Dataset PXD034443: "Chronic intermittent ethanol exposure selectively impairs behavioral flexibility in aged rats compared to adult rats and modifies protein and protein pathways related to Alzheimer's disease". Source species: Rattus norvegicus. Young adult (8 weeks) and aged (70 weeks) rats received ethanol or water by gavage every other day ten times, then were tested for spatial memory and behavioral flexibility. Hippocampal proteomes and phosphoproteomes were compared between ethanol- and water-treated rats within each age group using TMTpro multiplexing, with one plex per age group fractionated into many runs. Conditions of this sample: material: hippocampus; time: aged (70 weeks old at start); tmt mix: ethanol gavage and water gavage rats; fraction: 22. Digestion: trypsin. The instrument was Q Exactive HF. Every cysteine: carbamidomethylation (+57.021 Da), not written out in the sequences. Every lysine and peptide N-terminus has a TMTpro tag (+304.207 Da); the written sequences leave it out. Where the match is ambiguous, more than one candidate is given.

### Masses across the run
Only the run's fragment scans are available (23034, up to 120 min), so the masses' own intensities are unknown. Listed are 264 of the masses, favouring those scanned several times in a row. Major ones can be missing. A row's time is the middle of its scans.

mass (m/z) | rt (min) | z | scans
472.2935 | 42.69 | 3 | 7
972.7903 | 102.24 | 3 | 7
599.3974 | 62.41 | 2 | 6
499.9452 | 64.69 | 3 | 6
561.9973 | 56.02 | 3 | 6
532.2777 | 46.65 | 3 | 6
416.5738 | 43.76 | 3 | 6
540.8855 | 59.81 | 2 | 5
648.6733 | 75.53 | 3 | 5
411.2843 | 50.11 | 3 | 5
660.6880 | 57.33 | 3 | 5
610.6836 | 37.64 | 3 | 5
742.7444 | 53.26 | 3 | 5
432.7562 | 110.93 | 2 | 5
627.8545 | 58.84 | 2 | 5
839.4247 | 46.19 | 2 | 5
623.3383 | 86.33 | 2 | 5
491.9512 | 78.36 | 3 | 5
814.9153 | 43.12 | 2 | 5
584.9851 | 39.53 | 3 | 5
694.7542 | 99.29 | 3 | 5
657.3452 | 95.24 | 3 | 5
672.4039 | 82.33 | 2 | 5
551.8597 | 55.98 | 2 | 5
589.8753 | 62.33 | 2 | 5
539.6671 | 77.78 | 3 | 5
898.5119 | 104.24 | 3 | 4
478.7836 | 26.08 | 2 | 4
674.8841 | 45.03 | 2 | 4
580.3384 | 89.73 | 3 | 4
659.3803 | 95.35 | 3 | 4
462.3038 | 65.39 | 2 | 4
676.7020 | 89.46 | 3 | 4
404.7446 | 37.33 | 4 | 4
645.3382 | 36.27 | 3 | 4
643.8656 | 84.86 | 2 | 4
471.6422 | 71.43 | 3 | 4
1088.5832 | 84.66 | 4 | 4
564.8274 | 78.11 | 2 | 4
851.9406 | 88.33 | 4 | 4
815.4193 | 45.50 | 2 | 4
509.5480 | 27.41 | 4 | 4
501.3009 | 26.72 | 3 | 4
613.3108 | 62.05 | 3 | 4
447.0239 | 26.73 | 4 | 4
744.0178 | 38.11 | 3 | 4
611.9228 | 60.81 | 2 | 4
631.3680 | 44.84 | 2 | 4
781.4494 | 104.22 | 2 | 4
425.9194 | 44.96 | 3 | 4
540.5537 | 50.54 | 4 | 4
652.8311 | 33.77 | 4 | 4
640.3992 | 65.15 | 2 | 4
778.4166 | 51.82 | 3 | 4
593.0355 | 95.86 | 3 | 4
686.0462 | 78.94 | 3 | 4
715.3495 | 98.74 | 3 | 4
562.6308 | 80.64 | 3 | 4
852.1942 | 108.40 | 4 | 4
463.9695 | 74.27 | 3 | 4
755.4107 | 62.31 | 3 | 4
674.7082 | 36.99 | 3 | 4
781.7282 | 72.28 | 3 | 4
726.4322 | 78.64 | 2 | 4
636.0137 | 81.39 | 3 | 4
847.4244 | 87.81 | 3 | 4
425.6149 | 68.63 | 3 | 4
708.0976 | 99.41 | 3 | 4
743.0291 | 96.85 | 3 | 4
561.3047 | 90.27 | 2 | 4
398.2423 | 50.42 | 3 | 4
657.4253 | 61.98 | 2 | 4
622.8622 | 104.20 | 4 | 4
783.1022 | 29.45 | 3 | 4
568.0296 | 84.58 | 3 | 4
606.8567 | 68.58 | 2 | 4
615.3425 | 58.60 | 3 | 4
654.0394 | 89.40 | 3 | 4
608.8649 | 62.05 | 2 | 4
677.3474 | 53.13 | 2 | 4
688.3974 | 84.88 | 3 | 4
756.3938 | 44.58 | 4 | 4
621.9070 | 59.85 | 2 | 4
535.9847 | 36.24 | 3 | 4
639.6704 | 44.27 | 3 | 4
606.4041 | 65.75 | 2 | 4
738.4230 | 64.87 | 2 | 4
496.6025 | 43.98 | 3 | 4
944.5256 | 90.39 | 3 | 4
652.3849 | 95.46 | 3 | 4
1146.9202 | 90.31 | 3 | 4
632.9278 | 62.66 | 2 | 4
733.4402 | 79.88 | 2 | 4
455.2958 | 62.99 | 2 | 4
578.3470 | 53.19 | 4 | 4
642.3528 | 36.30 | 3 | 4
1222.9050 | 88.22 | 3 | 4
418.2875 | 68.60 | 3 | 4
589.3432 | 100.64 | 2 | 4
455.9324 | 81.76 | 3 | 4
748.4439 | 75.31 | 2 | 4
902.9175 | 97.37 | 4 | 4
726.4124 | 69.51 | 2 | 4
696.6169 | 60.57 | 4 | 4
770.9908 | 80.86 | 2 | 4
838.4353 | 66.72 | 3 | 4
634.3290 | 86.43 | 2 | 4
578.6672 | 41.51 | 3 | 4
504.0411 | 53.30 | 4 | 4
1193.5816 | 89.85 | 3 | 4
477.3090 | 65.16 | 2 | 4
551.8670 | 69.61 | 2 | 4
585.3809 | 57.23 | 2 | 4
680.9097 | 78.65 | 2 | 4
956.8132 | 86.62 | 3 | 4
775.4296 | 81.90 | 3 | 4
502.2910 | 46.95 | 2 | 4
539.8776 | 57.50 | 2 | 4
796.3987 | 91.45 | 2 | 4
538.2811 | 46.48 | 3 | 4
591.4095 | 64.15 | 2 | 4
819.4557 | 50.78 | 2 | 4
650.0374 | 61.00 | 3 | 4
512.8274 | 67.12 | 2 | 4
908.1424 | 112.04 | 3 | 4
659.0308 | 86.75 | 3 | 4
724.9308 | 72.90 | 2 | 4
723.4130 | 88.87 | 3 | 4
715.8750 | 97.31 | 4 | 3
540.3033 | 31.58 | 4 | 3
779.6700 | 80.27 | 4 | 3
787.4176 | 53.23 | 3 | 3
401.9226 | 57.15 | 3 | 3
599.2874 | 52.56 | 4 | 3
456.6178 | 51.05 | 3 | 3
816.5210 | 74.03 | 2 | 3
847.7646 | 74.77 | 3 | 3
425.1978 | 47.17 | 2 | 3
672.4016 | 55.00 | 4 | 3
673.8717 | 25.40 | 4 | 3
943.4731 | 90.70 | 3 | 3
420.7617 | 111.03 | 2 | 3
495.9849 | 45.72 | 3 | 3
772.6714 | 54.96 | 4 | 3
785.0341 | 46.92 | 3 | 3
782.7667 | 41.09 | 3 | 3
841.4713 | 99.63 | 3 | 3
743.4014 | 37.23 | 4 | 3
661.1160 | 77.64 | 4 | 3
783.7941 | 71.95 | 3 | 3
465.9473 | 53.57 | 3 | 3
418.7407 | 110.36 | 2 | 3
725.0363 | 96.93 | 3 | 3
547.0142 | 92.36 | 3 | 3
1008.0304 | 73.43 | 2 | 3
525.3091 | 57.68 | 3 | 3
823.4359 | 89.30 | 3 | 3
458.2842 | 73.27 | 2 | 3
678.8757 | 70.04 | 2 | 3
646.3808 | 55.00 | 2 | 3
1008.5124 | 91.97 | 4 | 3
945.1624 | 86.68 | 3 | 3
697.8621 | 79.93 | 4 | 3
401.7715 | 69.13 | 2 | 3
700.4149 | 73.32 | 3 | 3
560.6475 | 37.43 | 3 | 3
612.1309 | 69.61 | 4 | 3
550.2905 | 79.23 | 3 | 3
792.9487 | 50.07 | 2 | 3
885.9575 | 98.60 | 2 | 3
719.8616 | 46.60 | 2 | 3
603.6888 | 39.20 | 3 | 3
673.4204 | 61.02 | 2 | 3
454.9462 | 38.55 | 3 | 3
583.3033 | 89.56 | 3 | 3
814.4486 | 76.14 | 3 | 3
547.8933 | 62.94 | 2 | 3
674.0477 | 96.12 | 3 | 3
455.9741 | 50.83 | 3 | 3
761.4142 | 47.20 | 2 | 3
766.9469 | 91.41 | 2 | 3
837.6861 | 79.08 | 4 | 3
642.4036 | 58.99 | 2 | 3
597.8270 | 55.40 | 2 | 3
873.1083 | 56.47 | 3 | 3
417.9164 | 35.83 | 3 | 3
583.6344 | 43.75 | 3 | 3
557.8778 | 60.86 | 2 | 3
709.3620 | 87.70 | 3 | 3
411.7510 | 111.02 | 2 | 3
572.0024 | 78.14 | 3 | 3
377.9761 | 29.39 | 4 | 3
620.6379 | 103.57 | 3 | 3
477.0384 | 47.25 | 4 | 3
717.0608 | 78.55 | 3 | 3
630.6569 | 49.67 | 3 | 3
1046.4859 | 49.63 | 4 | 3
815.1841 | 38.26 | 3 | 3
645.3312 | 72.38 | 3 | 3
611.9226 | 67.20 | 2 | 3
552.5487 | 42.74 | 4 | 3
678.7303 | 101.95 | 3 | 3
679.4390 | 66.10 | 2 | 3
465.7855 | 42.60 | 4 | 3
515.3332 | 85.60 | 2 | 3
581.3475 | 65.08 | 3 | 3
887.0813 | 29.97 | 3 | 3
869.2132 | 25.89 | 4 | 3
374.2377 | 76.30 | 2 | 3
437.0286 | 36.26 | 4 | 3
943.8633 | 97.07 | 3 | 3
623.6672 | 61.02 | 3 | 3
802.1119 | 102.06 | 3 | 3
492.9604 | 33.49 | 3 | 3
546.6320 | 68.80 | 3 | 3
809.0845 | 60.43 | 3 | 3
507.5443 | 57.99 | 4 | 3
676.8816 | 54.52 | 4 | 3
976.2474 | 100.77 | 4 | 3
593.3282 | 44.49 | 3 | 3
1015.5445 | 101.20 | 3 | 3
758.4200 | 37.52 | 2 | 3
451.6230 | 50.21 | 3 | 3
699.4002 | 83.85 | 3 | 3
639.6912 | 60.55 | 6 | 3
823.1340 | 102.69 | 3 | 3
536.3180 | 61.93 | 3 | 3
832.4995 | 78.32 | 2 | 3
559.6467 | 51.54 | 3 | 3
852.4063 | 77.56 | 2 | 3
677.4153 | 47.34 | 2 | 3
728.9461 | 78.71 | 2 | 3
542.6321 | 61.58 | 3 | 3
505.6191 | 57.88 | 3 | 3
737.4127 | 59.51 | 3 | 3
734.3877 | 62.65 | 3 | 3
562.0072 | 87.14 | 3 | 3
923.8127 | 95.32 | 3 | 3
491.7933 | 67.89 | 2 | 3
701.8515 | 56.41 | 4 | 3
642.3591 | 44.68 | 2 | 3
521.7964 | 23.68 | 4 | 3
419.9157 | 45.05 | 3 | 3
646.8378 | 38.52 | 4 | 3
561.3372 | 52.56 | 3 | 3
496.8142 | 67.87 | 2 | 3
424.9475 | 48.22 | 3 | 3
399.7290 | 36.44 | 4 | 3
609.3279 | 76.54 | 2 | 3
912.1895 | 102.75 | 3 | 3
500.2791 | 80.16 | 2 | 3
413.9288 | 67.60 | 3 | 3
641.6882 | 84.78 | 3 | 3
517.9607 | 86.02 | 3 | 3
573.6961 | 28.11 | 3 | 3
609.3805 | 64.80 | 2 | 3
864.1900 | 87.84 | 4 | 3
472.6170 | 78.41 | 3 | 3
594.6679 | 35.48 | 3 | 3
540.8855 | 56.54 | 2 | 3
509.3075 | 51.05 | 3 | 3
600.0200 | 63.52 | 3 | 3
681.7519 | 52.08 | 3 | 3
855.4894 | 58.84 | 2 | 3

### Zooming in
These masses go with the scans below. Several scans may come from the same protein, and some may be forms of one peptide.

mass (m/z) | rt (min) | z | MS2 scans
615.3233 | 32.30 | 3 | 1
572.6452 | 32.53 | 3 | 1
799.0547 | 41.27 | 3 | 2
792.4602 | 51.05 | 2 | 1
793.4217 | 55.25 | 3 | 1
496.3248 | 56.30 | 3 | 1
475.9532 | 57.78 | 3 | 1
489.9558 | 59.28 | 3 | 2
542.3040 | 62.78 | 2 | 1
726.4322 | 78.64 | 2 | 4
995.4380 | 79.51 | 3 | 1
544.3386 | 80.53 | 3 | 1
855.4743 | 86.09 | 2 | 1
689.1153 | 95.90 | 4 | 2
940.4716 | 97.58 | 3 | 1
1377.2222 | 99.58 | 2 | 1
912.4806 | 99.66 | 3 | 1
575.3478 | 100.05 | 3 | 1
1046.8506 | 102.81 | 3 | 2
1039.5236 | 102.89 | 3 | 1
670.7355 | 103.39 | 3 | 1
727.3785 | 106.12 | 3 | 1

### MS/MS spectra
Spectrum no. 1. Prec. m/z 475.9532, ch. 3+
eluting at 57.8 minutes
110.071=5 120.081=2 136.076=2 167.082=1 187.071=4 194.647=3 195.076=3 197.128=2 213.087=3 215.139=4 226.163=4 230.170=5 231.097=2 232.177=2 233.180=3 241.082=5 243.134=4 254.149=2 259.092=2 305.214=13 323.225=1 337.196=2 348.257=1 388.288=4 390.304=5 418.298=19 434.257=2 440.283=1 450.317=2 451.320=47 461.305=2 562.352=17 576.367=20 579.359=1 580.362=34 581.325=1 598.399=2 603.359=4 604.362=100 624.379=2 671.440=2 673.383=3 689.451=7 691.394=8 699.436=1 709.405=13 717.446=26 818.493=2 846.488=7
Potential peptides: {"LGELEEK": "95%"}
Source protein: Syntaxin binding protein 5L (Stxbp5l, D3ZU84)
Peak annotations: internal GE at 187.071, internal EL-CO at 215.139, y1²⁺ at 226.163, internal EE-CO at 231.097, internal EE-H2O at 241.082, internal EL at 243.134, internal EE at 259.092, cleaved tag at 305.214, a1 at 390.304, b1 at 418.298, y1 at 451.320, y2-H2O at 562.352, a3 at 576.367, y2 at 580.362, b3 at 604.362, a4 at 689.451, y3-H2O at 691.394, b4-H2O at 699.436, y3 at 709.405, b4 at 717.446, a5 at 818.493, b5 at 846.488

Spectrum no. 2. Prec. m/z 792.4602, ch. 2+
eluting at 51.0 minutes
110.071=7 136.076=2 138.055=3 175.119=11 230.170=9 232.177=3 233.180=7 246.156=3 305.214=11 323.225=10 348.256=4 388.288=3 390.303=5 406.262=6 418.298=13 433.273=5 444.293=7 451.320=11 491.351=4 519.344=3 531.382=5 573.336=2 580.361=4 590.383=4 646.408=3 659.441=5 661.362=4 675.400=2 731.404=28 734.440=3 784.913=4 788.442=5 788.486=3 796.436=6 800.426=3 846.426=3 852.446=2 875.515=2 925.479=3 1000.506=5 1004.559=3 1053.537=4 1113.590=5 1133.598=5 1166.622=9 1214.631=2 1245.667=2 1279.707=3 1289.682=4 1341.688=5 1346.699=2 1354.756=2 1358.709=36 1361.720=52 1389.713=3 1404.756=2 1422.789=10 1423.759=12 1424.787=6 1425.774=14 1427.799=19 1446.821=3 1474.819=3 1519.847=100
Potential peptides: {"ILQESEEK": "90%"}
Source protein: Protein PIGBOS1 (Pigbos1, C0HLN0)
Peak annotations: cleaved tag at 305.214, a1 at 390.303, b1 at 418.298, y1 at 451.320, b2 at 531.382, y2 at 580.361, b3 at 659.441, b4 at 788.486, y4 at 796.436, b5 at 875.515, y5 at 925.479, b6 at 1004.559, y6 at 1053.537, b7 at 1133.598, y7 at 1166.622

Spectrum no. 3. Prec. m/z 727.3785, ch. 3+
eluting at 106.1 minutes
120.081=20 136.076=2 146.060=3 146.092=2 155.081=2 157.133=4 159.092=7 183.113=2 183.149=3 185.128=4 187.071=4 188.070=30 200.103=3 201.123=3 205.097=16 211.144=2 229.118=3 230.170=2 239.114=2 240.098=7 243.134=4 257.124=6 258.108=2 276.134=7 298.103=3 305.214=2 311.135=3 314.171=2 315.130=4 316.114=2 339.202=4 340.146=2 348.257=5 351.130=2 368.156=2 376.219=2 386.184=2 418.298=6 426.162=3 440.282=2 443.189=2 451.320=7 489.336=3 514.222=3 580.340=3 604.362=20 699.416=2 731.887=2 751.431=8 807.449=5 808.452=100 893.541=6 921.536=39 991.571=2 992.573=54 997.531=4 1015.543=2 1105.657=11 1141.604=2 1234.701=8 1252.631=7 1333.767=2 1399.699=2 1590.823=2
Potential peptides: {"LADFGLAIEVEGEQQAW": "99%"}
Source protein: Calcium/calmodulin-dependent protein kinase type II subunit alpha (Camk2a, P11275)
Peak annotations: Imm-F at 120.081, internal LA-CO at 157.133, Imm-W at 159.092, internal LA at 185.128, internal AD at 187.071, internal QA at 200.103, internal EV-CO at 201.123, y1 at 205.097, internal EV at 229.118, internal EQ-H2O at 240.098, internal IE at 243.134, internal QQ at 257.124, internal EQ at 258.108, y2 at 276.134, internal EGE-H2O at 298.103, cleaved tag at 305.214, internal AIE at 314.171, internal GEQ at 315.130, internal EGE at 316.114, y3-H2O at 386.184, b1 at 418.298, internal GEQQ at 443.189, b2 at 489.336, b3 at 604.362, b4 at 751.431, b5 at 808.452, a6 at 893.541, b6 at 921.536, b7 at 992.573, b8 at 1105.657, b9 at 1234.701, b10 at 1333.767

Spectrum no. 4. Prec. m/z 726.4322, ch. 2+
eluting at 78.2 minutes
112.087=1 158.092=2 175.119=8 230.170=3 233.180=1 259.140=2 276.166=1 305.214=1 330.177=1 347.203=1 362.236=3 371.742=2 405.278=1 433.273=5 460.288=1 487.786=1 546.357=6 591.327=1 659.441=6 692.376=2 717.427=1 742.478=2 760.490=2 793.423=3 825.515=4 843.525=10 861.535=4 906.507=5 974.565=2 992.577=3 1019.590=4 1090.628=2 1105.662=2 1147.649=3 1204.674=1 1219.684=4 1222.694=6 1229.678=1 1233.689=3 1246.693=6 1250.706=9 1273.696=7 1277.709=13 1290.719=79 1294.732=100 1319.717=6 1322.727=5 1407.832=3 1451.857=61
Potential peptides: {"GAILTTMLATR": "99%"}
Source protein: Calcium/calmodulin-dependent protein kinase type II subunit alpha (Camk2a, P11275) (or a close relative)
Peak annotations: Imm-R-NH3 at 112.087, y1-NH3 at 158.092, y1 at 175.119, y2-NH3 at 259.140, y2 at 276.166, cleaved tag at 305.214, y3-NH3 at 330.177, y3 at 347.203, b1 at 362.236, a2 at 405.278, b2 at 433.273, y4 at 460.288, b3 at 546.357, y5 at 591.327, b4 at 659.441, y6 at 692.376, precursor-H2O²⁺ at 717.427, b5-H2O at 742.478, b5 at 760.490, y7 at 793.423, b6-H2O at 843.525, b6 at 861.535, y8 at 906.507, b7-H2O at 974.565, b7 at 992.577, y9 at 1019.590, y10 at 1090.628, b8 at 1105.662, precursor at 1451.857

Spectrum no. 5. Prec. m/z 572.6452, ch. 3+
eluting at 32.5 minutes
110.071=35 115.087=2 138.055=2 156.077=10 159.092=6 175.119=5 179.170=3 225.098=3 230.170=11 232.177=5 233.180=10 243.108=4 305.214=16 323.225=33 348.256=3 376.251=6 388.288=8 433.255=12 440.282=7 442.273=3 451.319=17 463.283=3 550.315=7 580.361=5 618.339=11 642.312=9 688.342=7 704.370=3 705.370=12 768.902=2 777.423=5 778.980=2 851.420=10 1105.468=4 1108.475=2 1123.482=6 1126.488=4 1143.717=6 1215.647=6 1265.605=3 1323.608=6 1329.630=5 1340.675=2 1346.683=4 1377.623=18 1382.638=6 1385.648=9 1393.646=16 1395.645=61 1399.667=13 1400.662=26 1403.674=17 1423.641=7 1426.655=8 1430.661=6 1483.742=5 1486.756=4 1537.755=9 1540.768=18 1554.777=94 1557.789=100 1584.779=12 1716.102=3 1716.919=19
Potential peptides: {"ASSWN[+0.9840]REEK": "80%", "something unlisted": "20%"}
Source protein: Neuronal-specific septin-3 (Septin3, Q9WU34), if the peptide is right
Peak annotations: Imm-W at 159.092, cleaved tag at 305.214, a1 at 348.256, b1 at 376.251, y4²⁺ at 433.255, y1 at 451.319, b2 at 463.283, b3 at 550.315, y2 at 580.361, b5 at 851.420, b8 at 1265.605, y8 at 1340.675

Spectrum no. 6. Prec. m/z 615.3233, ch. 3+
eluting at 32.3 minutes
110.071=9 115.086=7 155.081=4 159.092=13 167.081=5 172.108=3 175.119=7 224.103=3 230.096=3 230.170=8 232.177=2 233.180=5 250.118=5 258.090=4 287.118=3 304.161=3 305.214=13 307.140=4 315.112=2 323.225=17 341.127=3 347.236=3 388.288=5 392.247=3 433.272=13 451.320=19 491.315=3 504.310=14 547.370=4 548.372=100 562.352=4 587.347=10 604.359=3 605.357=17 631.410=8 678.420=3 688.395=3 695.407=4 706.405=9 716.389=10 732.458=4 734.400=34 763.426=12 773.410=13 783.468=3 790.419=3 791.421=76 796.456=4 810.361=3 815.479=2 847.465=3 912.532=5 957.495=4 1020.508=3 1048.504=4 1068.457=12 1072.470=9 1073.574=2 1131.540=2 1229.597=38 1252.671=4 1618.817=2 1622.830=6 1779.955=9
Potential peptides: {"QATEGPCTM[+15.9949]PK": "99%"}
Source protein: Enoyl-CoA delta isomerase 2 (Eci2, Q5XIC0)
Peak annotations: internal GP at 155.081, internal PC-CO at 230.096, internal PC at 258.090, cleaved tag at 305.214, internal GPC at 315.112, b1 at 433.272, y1 at 451.320, b2 at 504.310, y2 at 548.372, b3-H2O at 587.347, b3 at 605.357, y3-CH4SO at 631.410, y3 at 695.407, a4 at 706.405, b4-H2O at 716.389, y4-CH4SO at 732.458, b4 at 734.400, a5 at 763.426, b5-H2O at 773.410, b5 at 791.421, y4 at 796.456, a7 at 1020.508, b7 at 1048.504, b8-H2O at 1131.540

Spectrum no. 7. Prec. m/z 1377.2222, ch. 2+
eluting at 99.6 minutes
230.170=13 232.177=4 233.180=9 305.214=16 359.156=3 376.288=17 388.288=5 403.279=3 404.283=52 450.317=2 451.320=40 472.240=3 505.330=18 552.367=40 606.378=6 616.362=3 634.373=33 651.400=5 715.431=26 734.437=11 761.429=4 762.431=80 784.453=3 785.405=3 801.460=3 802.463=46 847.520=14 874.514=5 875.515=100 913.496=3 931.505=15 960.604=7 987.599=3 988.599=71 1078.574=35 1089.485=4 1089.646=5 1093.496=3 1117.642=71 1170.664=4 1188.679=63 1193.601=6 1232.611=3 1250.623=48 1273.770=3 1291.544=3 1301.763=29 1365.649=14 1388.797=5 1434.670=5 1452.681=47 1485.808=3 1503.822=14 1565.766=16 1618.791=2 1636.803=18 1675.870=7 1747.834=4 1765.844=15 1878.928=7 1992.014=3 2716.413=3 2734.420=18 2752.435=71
Potential peptides: {"VTEQLIEAISN[+0.9840]GDFESYTK": "99%"}
Source protein: Calcium/calmodulin-dependent protein kinase type II subunit alpha (Camk2a, P11275)
Peak annotations: cleaved tag at 305.214, internal TEQ at 359.156, a1 at 376.288, b1 at 404.283, y1 at 451.320, internal TEQL at 472.240, b2 at 505.330, y2 at 552.367, a3 at 606.378, b3-H2O at 616.362, b3 at 634.373, y3 at 715.431, a4 at 734.437, b4 at 762.431, y4-H2O at 784.453, y4 at 802.463, a5 at 847.520, b5 at 875.515, y5-H2O at 913.496, y5 at 931.505, a6 at 960.604, b6 at 988.599, y6 at 1078.574, a7 at 1089.646, b7 at 1117.642, b8-H2O at 1170.664, b8 at 1188.679, y7 at 1193.601, y8-H2O at 1232.611, y8 at 1250.623, a9 at 1273.770, b9 at 1301.763, y9 at 1365.649, b10 at 1388.797, y10-H2O at 1434.670, y10 at 1452.681, b11-H2O at 1485.808, b11 at 1503.822, y11 at 1565.766, y12-H2O at 1618.791, y12 at 1636.803, b13 at 1675.870, y13-H2O at 1747.834, y13 at 1765.844, y14 at 1878.928, y15 at 1992.014

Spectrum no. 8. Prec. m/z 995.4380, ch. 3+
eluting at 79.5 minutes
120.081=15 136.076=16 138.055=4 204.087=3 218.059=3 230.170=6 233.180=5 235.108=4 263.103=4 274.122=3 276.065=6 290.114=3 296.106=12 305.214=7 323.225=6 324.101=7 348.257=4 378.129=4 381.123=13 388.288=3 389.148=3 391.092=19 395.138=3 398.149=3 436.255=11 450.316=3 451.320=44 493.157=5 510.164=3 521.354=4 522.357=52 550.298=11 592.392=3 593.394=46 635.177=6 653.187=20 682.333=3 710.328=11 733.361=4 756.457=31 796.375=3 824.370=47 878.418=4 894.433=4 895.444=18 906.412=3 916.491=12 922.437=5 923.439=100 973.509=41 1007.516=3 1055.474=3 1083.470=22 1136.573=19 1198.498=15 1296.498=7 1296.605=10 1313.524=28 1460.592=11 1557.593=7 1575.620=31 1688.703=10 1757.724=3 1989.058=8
Potential peptides: {"MNCNVCDDFDLCYGCYAAK": "99%"}
Source protein: Zinc finger ZZ-type and EF-hand domain containing 1 (Zzef1, D3ZG78)
Peak annotations: Imm-F at 120.081, Imm-Y at 136.076, internal GC at 218.059, internal YA at 235.108, internal DF at 263.103, internal LC at 274.122, internal CD at 276.065, internal CY-CO at 296.106, cleaved tag at 305.214, internal CY at 324.101, internal DDF at 378.129, internal CYG at 381.123, internal DLC at 389.148, internal CDD at 391.092, internal CYA at 395.138, b1 at 436.255, y1 at 451.320, internal DDFD at 493.157, y2 at 522.357, b2 at 550.298, y3 at 593.394, a3 at 682.333, b3 at 710.328, y4 at 756.457, a4 at 796.375, b4 at 824.370, a5 at 895.444, b5-NH3 at 906.412, y5 at 916.491, b5 at 923.439, y6 at 973.509, a6 at 1055.474, b6 at 1083.470, y7 at 1136.573, b7 at 1198.498, b8-NH3 at 1296.498, y8 at 1296.605, b8 at 1313.524, b9 at 1460.592, b10 at 1575.620, b11 at 1688.703

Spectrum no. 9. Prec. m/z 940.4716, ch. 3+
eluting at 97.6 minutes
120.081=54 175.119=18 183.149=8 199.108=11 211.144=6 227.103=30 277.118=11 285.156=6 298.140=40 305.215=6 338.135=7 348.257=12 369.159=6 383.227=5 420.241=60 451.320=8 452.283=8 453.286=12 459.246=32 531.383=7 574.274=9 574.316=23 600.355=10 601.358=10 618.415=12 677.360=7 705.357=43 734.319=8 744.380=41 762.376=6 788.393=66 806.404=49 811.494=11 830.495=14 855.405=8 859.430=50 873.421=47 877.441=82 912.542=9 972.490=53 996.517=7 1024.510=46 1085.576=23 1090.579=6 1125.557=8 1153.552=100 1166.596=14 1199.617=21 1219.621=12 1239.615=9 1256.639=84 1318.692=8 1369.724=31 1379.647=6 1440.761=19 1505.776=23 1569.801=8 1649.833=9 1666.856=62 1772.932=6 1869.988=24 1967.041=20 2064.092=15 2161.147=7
Potential peptides: {"DPGMTAFEPEALGNLVEGLDFHR": "99%"}
Source protein: Calcium/calmodulin-dependent protein kinase type II subunit alpha (Camk2a, P11275)
Peak annotations: Imm-F at 120.081, y1 at 175.119, internal EP-CO at 199.108, internal EP at 227.103, internal FE at 277.118, internal LGN at 285.156, internal PEA at 298.140, cleaved tag at 305.215, b1 at 420.241, y3 at 459.246, y4 at 574.274, b3 at 574.316, a4 at 677.360, b4 at 705.357, y6 at 744.380, b5-H2O at 788.393, b5 at 806.404, y7-H2O at 855.405, b6-H2O at 859.430, y7 at 873.421, b6 at 877.441, y8 at 972.490, a7 at 996.517, b7 at 1024.510, y9 at 1085.576, a8 at 1125.557, b8 at 1153.552, y10 at 1199.617, y11-NH3 at 1239.615, y11 at 1256.639, y12 at 1369.724, b10 at 1379.647, y13 at 1440.761, y14 at 1569.801, y15-NH3 at 1649.833, y15 at 1666.856

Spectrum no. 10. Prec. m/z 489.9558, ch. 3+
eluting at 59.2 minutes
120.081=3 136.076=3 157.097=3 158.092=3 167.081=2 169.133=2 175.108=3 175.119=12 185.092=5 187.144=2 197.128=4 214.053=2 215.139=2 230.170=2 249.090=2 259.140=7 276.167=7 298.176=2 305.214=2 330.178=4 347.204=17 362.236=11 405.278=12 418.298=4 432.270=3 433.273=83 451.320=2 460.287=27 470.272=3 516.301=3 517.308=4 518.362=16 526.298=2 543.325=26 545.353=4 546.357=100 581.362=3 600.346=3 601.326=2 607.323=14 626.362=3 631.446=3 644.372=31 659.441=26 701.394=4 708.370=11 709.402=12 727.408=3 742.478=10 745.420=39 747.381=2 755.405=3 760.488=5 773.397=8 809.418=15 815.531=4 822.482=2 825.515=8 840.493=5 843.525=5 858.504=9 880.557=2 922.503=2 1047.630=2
Compared with scan 4, the neutral mass is about 16.00 Da heavier. Shared peaks include scan 4's b2, b3, b4, b5, y1, y2, y3 and y4. Moved by the same mass: that scan's y5 to 607.323, y6 to 708.370, y7 to 809.418, y8 to 922.503.
Potential peptides: {"GAILTTM[+15.9949]LATR": "99%"}
Source protein: Calcium/calmodulin-dependent protein kinase type II subunit alpha (Camk2a, P11275) (or a close relative)
Peak annotations: y1-NH3 at 158.092, y1 at 175.119, internal LT-CO at 187.144, internal LT-H2O at 197.128, internal LT at 215.139, internal TM[+15.9949] at 249.090, y2-NH3 at 259.140, y2 at 276.167, cleaved tag at 305.214, y3-NH3 at 330.178, y3 at 347.204, b1 at 362.236, a2 at 405.278, b2 at 433.273, y4 at 460.287, a3 at 518.362, y5-CH4SO at 543.325, b3 at 546.357, y5 at 607.323, a4 at 631.446, y6-CH4SO at 644.372, b4 at 659.441, y6 at 708.370, b5-H2O at 742.478, y7-CH4SO at 745.420, b5 at 760.488, y7 at 809.418, b6-H2O at 843.525, y8-CH4SO at 858.504, y8 at 922.503

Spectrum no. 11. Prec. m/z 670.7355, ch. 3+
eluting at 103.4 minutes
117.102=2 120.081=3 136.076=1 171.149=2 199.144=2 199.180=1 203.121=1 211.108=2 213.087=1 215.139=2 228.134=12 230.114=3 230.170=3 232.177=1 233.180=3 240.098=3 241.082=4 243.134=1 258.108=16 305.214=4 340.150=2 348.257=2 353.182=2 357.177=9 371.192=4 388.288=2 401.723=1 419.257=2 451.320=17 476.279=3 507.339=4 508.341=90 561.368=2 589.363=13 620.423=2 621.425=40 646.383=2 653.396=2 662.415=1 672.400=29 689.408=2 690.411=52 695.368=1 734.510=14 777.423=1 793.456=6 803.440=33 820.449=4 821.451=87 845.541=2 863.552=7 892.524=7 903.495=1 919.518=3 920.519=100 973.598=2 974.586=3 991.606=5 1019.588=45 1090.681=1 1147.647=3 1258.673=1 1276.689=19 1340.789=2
Potential peptides: {"NGLTMVVQELLGK": "99%"}
Source protein: Ankyrin repeat domain 28 (Ankrd28, A0A8I6APS9)
Peak annotations: internal VV-CO at 171.149, internal VV at 199.144, internal LT at 215.139, internal VQ at 228.134, internal QE-CO at 230.114, internal QE-H2O at 240.098, internal EL at 243.134, internal QE at 258.108, cleaved tag at 305.214, internal QEL-H2O at 353.182, internal VQE at 357.177, internal QEL at 371.192, b1 at 419.257, y1 at 451.320, b2 at 476.279, y2 at 508.341, a3 at 561.368, b3 at 589.363, y3 at 621.425, a4 at 662.415, b4-H2O at 672.400, b4 at 690.411, y4 at 734.510, a5 at 793.456, b5-H2O at 803.440, b5 at 821.451, y5-H2O at 845.541, y5 at 863.552, a6 at 892.524, b6-NH3 at 903.495, b6 at 920.519, y6-H2O at 973.598, y6-NH3 at 974.586, y6 at 991.606, b7 at 1019.588, y7 at 1090.681, b8 at 1147.647, b9-H2O at 1258.673, b9 at 1276.689

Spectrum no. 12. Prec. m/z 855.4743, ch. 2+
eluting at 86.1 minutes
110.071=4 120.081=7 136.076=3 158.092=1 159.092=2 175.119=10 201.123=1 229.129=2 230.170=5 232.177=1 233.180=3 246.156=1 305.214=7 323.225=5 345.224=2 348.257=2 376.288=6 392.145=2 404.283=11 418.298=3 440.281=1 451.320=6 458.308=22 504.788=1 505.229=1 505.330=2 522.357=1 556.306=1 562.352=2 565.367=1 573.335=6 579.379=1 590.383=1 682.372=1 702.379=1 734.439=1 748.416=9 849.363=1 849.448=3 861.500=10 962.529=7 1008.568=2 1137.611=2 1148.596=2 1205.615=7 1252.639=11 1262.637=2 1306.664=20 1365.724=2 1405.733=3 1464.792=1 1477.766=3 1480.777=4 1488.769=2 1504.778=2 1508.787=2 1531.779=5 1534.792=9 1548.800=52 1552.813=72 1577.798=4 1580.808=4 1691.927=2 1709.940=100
Potential peptides: {"VTGGELFEDIVAR": "99%"}
Source protein: Calcium/calmodulin-dependent protein kinase type II subunit alpha (Camk2a, P11275) (or a close relative)
Peak annotations: Imm-F at 120.081, y1-NH3 at 158.092, y1 at 175.119, y2-NH3 at 229.129, y2 at 246.156, cleaved tag at 305.214, y3 at 345.224, a1 at 376.288, internal FED at 392.145, b1 at 404.283, y4 at 458.308, internal LFED at 505.229, b2 at 505.330, y5-NH3 at 556.306, b3 at 562.352, y5 at 573.335, y6 at 702.379, b5 at 748.416, y7 at 849.448, b6 at 861.500, y8 at 962.529, b7 at 1008.568, b8 at 1137.611, y10 at 1148.596, y11 at 1205.615, b9 at 1252.639, y12 at 1306.664, b10 at 1365.724, b11 at 1464.792, precursor at 1709.940

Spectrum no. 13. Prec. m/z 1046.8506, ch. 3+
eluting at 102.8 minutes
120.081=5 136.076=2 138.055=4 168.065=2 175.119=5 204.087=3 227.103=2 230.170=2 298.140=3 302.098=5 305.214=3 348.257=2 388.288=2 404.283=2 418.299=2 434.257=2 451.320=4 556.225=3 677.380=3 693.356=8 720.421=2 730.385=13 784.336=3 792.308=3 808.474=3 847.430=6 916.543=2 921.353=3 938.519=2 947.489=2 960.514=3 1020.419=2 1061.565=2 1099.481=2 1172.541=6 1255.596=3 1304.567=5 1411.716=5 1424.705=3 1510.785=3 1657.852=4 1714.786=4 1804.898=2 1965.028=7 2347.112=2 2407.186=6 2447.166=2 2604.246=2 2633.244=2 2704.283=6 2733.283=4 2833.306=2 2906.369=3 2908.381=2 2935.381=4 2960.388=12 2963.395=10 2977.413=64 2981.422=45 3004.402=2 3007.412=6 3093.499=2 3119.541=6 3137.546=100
Potential peptides: {"EAWAQGLVTEVFPESTFETEVWTR plus a sodium ion in place of a proton (+21.982 Da), site not determined": "40%", "something unlisted": "60%"}
Source protein: Enoyl-CoA delta isomerase 2 (Eci2, Q5XIC0), if the peptide is right
Peak annotations: Imm-F at 120.081, y1 at 175.119, cleaved tag at 305.214, b1 at 434.257, b6 at 947.489, y10 at 1255.596, b10 at 1411.716, b11 at 1510.785, b12 at 1657.852

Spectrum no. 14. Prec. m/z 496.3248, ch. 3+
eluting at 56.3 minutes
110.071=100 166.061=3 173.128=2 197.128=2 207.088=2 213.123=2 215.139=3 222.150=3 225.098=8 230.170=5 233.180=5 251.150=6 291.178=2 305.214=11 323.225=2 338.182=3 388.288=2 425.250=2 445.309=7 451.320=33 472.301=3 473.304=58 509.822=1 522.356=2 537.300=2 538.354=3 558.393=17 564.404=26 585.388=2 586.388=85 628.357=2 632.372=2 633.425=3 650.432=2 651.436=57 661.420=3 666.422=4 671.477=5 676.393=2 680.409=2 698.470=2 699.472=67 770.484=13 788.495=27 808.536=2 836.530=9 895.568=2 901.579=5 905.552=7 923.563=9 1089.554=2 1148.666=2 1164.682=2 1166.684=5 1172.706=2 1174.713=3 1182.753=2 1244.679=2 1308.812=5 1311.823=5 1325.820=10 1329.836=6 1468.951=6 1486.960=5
Potential peptides: {"PAILHSLK": "99%"}
Source protein: Syntaxin binding protein 5L (Stxbp5l, D3ZU84)
Peak annotations: Imm-H at 110.071, internal HS-H2O at 207.088, internal HS at 225.098, internal LH at 251.150, cleaved tag at 305.214, internal LHS at 338.182, a2 at 445.309, y1 at 451.320, b2 at 473.304, b7-H2O²⁺ at 509.822, a3 at 558.393, y2 at 564.404, b3 at 586.388, y3-H2O at 633.425, y3 at 651.436, a4 at 671.477, b4 at 699.472, y4-H2O at 770.484, y4 at 788.495, a5 at 808.536, b5 at 836.530, a6 at 895.568, y5 at 901.579, b6-H2O at 905.552, b6 at 923.563, precursor at 1486.960

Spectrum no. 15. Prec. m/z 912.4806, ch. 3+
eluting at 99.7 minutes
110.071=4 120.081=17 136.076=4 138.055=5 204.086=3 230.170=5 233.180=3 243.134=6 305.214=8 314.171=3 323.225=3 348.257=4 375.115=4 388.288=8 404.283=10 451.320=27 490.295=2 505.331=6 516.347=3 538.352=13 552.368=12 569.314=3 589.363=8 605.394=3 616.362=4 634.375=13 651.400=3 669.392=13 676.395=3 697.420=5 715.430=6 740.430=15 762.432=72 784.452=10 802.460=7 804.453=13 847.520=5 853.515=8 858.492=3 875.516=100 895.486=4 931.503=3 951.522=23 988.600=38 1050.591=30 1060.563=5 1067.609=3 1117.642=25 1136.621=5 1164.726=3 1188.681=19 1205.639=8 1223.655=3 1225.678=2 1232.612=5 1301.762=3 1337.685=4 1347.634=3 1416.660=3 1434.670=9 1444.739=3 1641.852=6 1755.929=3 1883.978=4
Against scan 7, this peptide measures about 18.01 Da lighter. Recurring here: that scan's b7, b8, b9, y1, y2, y3, y4 and y5. Moved by the same mass: that scan's y9 to 1347.634, y10 to 1434.670.
Potential peptides: {"VTEQLIEAISN[-17.0265]GDFESYTK": "70%", "something unlisted": "30%"}
Source protein: Calcium/calmodulin-dependent protein kinase type II subunit alpha (Camk2a, P11275), if the peptide is right
Peak annotations: Imm-F at 120.081, Imm-Y at 136.076, internal IE at 243.134, cleaved tag at 305.214, internal IEA at 314.171, b1 at 404.283, y1 at 451.320, b2 at 505.331, y2 at 552.368, b3-H2O at 616.362, b3 at 634.375, y3-H2O at 697.420, y3 at 715.430, b4 at 762.432, y4-H2O at 784.452, y4 at 802.460, a5 at 847.520, b5-NH3 at 858.492, b5 at 875.516, y5 at 931.503, b6 at 988.600, y6-H2O at 1060.563, b7 at 1117.642, b8 at 1188.681, y8-H2O at 1232.612, b9 at 1301.762, y9 at 1347.634, y10-H2O at 1416.660, y10 at 1434.670

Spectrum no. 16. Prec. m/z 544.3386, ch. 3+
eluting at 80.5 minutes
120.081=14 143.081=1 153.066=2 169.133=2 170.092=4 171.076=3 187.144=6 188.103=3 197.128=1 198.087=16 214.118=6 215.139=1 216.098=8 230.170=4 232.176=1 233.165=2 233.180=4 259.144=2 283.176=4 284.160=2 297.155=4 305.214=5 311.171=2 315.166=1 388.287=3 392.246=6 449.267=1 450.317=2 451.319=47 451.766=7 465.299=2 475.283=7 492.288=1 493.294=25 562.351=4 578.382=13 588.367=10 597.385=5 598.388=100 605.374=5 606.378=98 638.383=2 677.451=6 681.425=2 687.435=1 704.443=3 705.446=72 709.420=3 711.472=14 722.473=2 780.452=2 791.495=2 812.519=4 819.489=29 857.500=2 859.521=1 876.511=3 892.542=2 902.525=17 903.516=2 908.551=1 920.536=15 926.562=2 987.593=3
Potential peptides: {"STLVNTLFK": "99%"}
Source protein: Neuronal-specific septin-3 (Septin3, Q9WU34)
Peak annotations: Imm-F at 120.081, internal TL-CO at 187.144, internal NT-CO at 188.103, internal TL-H2O at 197.128, internal NT-H2O at 198.087, internal VN at 214.118, internal TL at 215.139, internal NT at 216.098, internal VNT-H2O at 297.155, cleaved tag at 305.214, internal VNT at 315.166, b1 at 392.246, y1 at 451.319, a2 at 465.299, b2-H2O at 475.283, b2 at 493.294, a3 at 578.382, b3-H2O at 588.367, y2 at 598.388, b3 at 606.378, a4 at 677.451, b4-H2O at 687.435, b4 at 705.446, y3 at 711.472, a5 at 791.495, y4 at 812.519, b5 at 819.489, a6 at 892.542, b6-H2O at 902.525, b6-NH3 at 903.516, y5-H2O at 908.551, b6 at 920.536, y5 at 926.562

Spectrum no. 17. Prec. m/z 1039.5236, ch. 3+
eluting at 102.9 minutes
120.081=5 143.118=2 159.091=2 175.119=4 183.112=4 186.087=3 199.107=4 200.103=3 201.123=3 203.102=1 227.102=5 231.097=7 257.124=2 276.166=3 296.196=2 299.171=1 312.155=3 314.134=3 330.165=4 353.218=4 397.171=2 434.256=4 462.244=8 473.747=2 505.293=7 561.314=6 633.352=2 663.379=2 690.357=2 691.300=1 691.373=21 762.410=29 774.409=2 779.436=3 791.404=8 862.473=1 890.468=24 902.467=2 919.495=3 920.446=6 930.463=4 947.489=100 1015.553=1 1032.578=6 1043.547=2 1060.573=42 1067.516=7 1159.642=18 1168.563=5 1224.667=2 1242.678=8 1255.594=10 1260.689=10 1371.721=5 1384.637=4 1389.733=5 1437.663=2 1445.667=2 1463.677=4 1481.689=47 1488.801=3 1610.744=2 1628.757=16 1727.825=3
Potential peptides: {"EAWAQGLVTEVFPESTFETEVWTR": "99%"}
Source protein: Enoyl-CoA delta isomerase 2 (Eci2, Q5XIC0)
Peak annotations: Imm-F at 120.081, Imm-W at 159.091, y1 at 175.119, internal VT-H2O at 183.112, internal QG at 186.087, internal PE-CO at 199.107, internal AQ at 200.103, internal VT at 201.123, internal TE-CO at 203.102, internal PE at 227.102, internal TE at 231.097, internal AQG at 257.124, y2 at 276.166, internal QGL at 299.171, internal VTE-H2O at 312.155, internal PES at 314.134, internal VTE at 330.165, b1 at 434.256, y3 at 462.244, b2 at 505.293, y4 at 561.314, a3 at 663.379, y5 at 690.357, b3 at 691.373, b4 at 762.410, y6 at 791.404, a5 at 862.473, b5 at 890.468, a6 at 919.495, y7 at 920.446, b6-NH3 at 930.463, b6 at 947.489, a7 at 1032.578, b7-NH3 at 1043.547, b7 at 1060.573, y8 at 1067.516, b8 at 1159.642, y9 at 1168.563, b9-H2O at 1242.678, y10 at 1255.594, b9 at 1260.689, b10-H2O at 1371.721, y11 at 1384.637, b10 at 1389.733, y12-H2O at 1463.677, y12 at 1481.689, b11 at 1488.801, y13-H2O at 1610.744, y13 at 1628.757, y14 at 1727.825

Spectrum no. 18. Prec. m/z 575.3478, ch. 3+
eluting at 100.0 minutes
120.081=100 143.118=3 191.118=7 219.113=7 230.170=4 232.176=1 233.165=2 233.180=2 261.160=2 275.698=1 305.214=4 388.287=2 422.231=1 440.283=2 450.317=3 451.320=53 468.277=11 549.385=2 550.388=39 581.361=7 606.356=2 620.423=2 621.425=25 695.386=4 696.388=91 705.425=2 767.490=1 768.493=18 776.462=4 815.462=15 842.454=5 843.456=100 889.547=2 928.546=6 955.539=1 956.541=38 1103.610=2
Potential peptides: {"YLDFIFAVK": "99%"}
Source protein: Lysosome-associated membrane glycoprotein 2 (Lamp2, P17046)
Peak annotations: Imm-F at 120.081, internal FA-CO at 191.118, internal FA at 219.113, internal FI-CO at 233.165, internal FI at 261.160, y2²⁺ at 275.698, cleaved tag at 305.214, a1 at 440.283, y1 at 451.320, b1 at 468.277, y2 at 550.388, b2 at 581.361, y3 at 621.425, b3 at 696.388, y4 at 768.493, a4 at 815.462, b4 at 843.456, a5 at 928.546, b5 at 956.541, b6 at 1103.610

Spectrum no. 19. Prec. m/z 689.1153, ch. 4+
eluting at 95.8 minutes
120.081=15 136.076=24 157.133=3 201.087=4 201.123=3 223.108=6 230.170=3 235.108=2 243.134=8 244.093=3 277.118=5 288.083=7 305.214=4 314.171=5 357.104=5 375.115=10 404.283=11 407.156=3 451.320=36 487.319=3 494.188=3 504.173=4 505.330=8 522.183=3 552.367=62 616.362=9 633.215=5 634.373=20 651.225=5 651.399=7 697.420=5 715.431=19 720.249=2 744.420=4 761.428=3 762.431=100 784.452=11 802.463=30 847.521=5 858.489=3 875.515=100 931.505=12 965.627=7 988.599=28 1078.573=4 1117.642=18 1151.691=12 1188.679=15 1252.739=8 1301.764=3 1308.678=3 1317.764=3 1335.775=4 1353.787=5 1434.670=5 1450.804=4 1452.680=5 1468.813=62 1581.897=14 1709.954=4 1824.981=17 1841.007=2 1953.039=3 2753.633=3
The same neutral mass as scan 7, in a different charge state, but 4 min earlier. Recurring here: that scan's b9, y1, y2, y3, y4, y5, y6 and y10.
Potential peptides: {"VTEQLIEAISN[+0.9840]GDFESYTK": "95%"}
Source protein: Calcium/calmodulin-dependent protein kinase type II subunit alpha (Camk2a, P11275)
Peak annotations: Imm-F at 120.081, Imm-Y at 136.076, internal EA at 201.087, internal IS at 201.123, internal IE at 243.134, internal FE at 277.118, internal N[+0.9840]GD at 288.083, cleaved tag at 305.214, internal IEA at 314.171, internal SN[+0.9840]GD at 375.115, b1 at 404.283, y1 at 451.320, b2-H2O at 487.319, b2 at 505.330, y2 at 552.367, b3-H2O at 616.362, b3 at 634.373, y3-H2O at 697.420, y3 at 715.431, b4-H2O at 744.420, b4 at 762.431, y4-H2O at 784.452, y4 at 802.463, a5 at 847.521, b5-NH3 at 858.489, b5 at 875.515, y5 at 931.505, b6 at 988.599, y6 at 1078.573, b7 at 1117.642, b8 at 1188.679, b9 at 1301.764, y10-H2O at 1434.670, y10 at 1452.680

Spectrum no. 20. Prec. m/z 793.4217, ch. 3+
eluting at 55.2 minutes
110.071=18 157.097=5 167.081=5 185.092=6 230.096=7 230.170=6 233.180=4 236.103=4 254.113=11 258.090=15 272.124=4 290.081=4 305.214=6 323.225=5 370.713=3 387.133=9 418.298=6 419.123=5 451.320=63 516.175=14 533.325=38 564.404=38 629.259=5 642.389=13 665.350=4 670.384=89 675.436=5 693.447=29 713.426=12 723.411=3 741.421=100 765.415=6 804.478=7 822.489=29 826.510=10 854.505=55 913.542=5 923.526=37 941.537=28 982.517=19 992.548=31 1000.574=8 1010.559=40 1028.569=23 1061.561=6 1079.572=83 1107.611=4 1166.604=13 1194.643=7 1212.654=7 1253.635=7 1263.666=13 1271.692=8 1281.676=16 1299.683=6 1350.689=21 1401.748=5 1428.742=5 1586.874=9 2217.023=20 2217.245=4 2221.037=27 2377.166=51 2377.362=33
Potential peptides: {"LDHALSSPSSPCEEIK": "99%"}
Source protein: Phytanoyl-CoA hydroxylase-interacting protein-like (Phyhipl, Q6AYN4)
Peak annotations: Imm-H at 110.071, internal SP-CO at 157.097, internal SP-H2O at 167.081, internal SP at 185.092, internal PC-CO at 230.096, internal SSP-H2O at 254.113, internal PC at 258.090, internal SSP at 272.124, internal CE at 290.081, cleaved tag at 305.214, internal PCE at 387.133, b1 at 418.298, internal CEE at 419.123, y1 at 451.320, internal PCEE at 516.175, b2 at 533.325, y2 at 564.404, internal PCEEI at 629.259, a3 at 642.389, b3 at 670.384, y3-H2O at 675.436, y3 at 693.447, a4 at 713.426, b4-H2O at 723.411, b4 at 741.421, y4-H2O at 804.478, y4 at 822.489, a5 at 826.510, b5 at 854.505, a6 at 913.542, b6-H2O at 923.526, b6 at 941.537, y5 at 982.517, a7 at 1000.574, b7-H2O at 1010.559, b7 at 1028.569, y6-H2O at 1061.561, y6 at 1079.572, b8-H2O at 1107.611, y7 at 1166.604, b9-H2O at 1194.643, b9 at 1212.654, y8 at 1253.635, a10 at 1271.692, b10-H2O at 1281.676, b10 at 1299.683, y9 at 1350.689

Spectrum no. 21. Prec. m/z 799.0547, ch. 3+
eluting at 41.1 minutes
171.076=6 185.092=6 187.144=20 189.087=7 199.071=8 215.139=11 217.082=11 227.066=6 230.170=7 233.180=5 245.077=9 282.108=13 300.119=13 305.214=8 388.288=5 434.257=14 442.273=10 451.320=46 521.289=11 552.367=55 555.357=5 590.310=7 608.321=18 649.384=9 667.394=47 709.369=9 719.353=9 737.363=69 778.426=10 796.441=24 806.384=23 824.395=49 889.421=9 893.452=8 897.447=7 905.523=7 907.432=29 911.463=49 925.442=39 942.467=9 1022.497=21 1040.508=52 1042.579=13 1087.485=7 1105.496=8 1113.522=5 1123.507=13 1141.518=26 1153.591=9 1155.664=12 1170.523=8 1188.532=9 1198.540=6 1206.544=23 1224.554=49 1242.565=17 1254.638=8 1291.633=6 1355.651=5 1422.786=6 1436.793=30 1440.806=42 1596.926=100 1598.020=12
Potential peptides: {"ESSESTN[+0.9840]TTIEDEDTK": "90%"}
Source protein: Calcium/calmodulin-dependent protein kinase type II subunit alpha (Camk2a, P11275)
Peak annotations: internal ST-H2O at 171.076, internal TI-CO at 187.144, internal ST at 189.087, internal SE-H2O at 199.071, internal TI at 215.139, internal SE at 217.082, internal ED-H2O at 227.066, internal ED at 245.077, cleaved tag at 305.214, b1 at 434.257, y1 at 451.320, b2 at 521.289, y2 at 552.367, b3-H2O at 590.310, b3 at 608.321, y3-H2O at 649.384, y3 at 667.394, a4 at 709.369, b4-H2O at 719.353, b4 at 737.363, y4-H2O at 778.426, y4 at 796.441, b5-H2O at 806.384, b5 at 824.395, y5-H2O at 893.452, a6 at 897.447, b6-H2O at 907.432, y5 at 911.463, b6 at 925.442, y6-H2O at 1022.497, y6 at 1040.508, a8 at 1113.522, b8-H2O at 1123.507, b8 at 1141.518, y7 at 1153.591, b9-H2O at 1224.554, b9 at 1242.565, y8 at 1254.638, b10 at 1355.651

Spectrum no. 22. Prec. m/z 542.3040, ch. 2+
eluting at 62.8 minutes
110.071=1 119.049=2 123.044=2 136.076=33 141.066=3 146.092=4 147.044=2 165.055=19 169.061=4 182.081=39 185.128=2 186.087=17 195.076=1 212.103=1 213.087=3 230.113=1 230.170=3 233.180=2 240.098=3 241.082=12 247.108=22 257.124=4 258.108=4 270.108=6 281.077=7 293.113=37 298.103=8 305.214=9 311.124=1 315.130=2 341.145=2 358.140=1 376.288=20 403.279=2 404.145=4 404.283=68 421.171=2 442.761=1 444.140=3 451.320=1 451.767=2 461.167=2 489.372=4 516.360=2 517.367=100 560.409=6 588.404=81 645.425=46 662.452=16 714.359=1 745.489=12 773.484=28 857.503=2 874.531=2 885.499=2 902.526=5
Potential peptides: {"VLAGQEY": "99%"}
Source protein: Calcium/calmodulin-dependent protein kinase type II subunit alpha (Camk2a, P11275)
Peak annotations: Imm-Y at 136.076, y1 at 182.081, internal LA at 185.128, internal GQ at 186.087, internal QE-CO at 230.113, internal QE-H2O at 240.098, internal AGQ at 257.124, internal QE at 258.108, y2-H2O at 293.113, cleaved tag at 305.214, y2 at 311.124, internal GQE at 315.130, a1 at 376.288, b1 at 404.283, y3-H2O at 421.171, a2 at 489.372, b2 at 517.367, a3 at 560.409, b3 at 588.404, b4 at 645.425, a5 at 745.489, b5 at 773.484, a6 at 874.531, b6-NH3 at 885.499, b6 at 902.526

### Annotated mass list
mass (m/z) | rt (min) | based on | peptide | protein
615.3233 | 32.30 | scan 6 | QATEGPCTM[+15.9949]PK | Eci2
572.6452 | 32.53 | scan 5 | ASSWN[+0.9840]REEK (uncertain) | Septin3, if the peptide is right
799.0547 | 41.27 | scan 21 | ESSESTN[+0.9840]TTIEDEDTK | Camk2a
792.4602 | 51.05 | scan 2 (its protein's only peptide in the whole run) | ILQESEEK | Pigbos1 (rests on one peptide)
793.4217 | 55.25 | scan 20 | LDHALSSPSSPCEEIK | Phyhipl
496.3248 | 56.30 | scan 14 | PAILHSLK | Stxbp5l
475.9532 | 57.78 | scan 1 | LGELEEK | Stxbp5l
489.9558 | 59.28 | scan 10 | GAILTTM[+15.9949]LATR | Camk2a (or a close relative)
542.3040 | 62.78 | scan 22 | VLAGQEY | Camk2a
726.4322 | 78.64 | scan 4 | GAILTTMLATR | Camk2a (or a close relative)
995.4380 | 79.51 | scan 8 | MNCNVCDDFDLCYGCYAAK | Zzef1
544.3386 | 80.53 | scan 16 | STLVNTLFK | Septin3
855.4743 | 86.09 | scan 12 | VTGGELFEDIVAR | Camk2a (or a close relative)
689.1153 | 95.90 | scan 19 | VTEQLIEAISN[+0.9840]GDFESYTK | Camk2a
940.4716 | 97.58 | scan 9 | DPGMTAFEPEALGNLVEGLDFHR | Camk2a
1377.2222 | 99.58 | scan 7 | VTEQLIEAISN[+0.9840]GDFESYTK | Camk2a
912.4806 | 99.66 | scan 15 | VTEQLIEAISN[-17.0265]GDFESYTK (uncertain) | Camk2a, if the peptide is right
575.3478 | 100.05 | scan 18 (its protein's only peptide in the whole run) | YLDFIFAVK | Lamp2 (rests on one peptide)
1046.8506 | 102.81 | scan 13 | EAWAQGLVTEVFPESTFETEVWTR plus a sodium ion in place of a proton (+21.982 Da), site not determined (only a guess) | Eci2, if the peptide is right
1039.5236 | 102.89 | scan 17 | EAWAQGLVTEVFPESTFETEVWTR | Eci2
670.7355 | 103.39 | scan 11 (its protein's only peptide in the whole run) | NGLTMVVQELLGK | Ankrd28 (rests on one peptide)
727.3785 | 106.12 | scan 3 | LADFGLAIEVEGEQQAW | Camk2a

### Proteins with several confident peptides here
- Scans 1 and 14: 2 peptides of Syntaxin binding protein 5L (Stxbp5l, D3ZU84). These scans cover residues 144-151 and 1149-1155 of its 1185 residues.
- Scans 3, 4, 7, 9, 10, 12, 19, 21 and 22: 7 peptides of Calcium/calmodulin-dependent protein kinase type II subunit alpha (Camk2a, P11275). These scans cover residues 33-39, 92-104, 154-170, 301-311, 329-344, 353-371 and 374-396 of its 478 residues. 2 of the peptides could also come from a close relative. Scan 15 may belong here too.
- Scans 6 and 17: 2 peptides of Enoyl-CoA delta isomerase 2 (Eci2, Q5XIC0). These scans cover residues 69-79 and 307-330 of its 391 residues. Scan 13 may belong here too.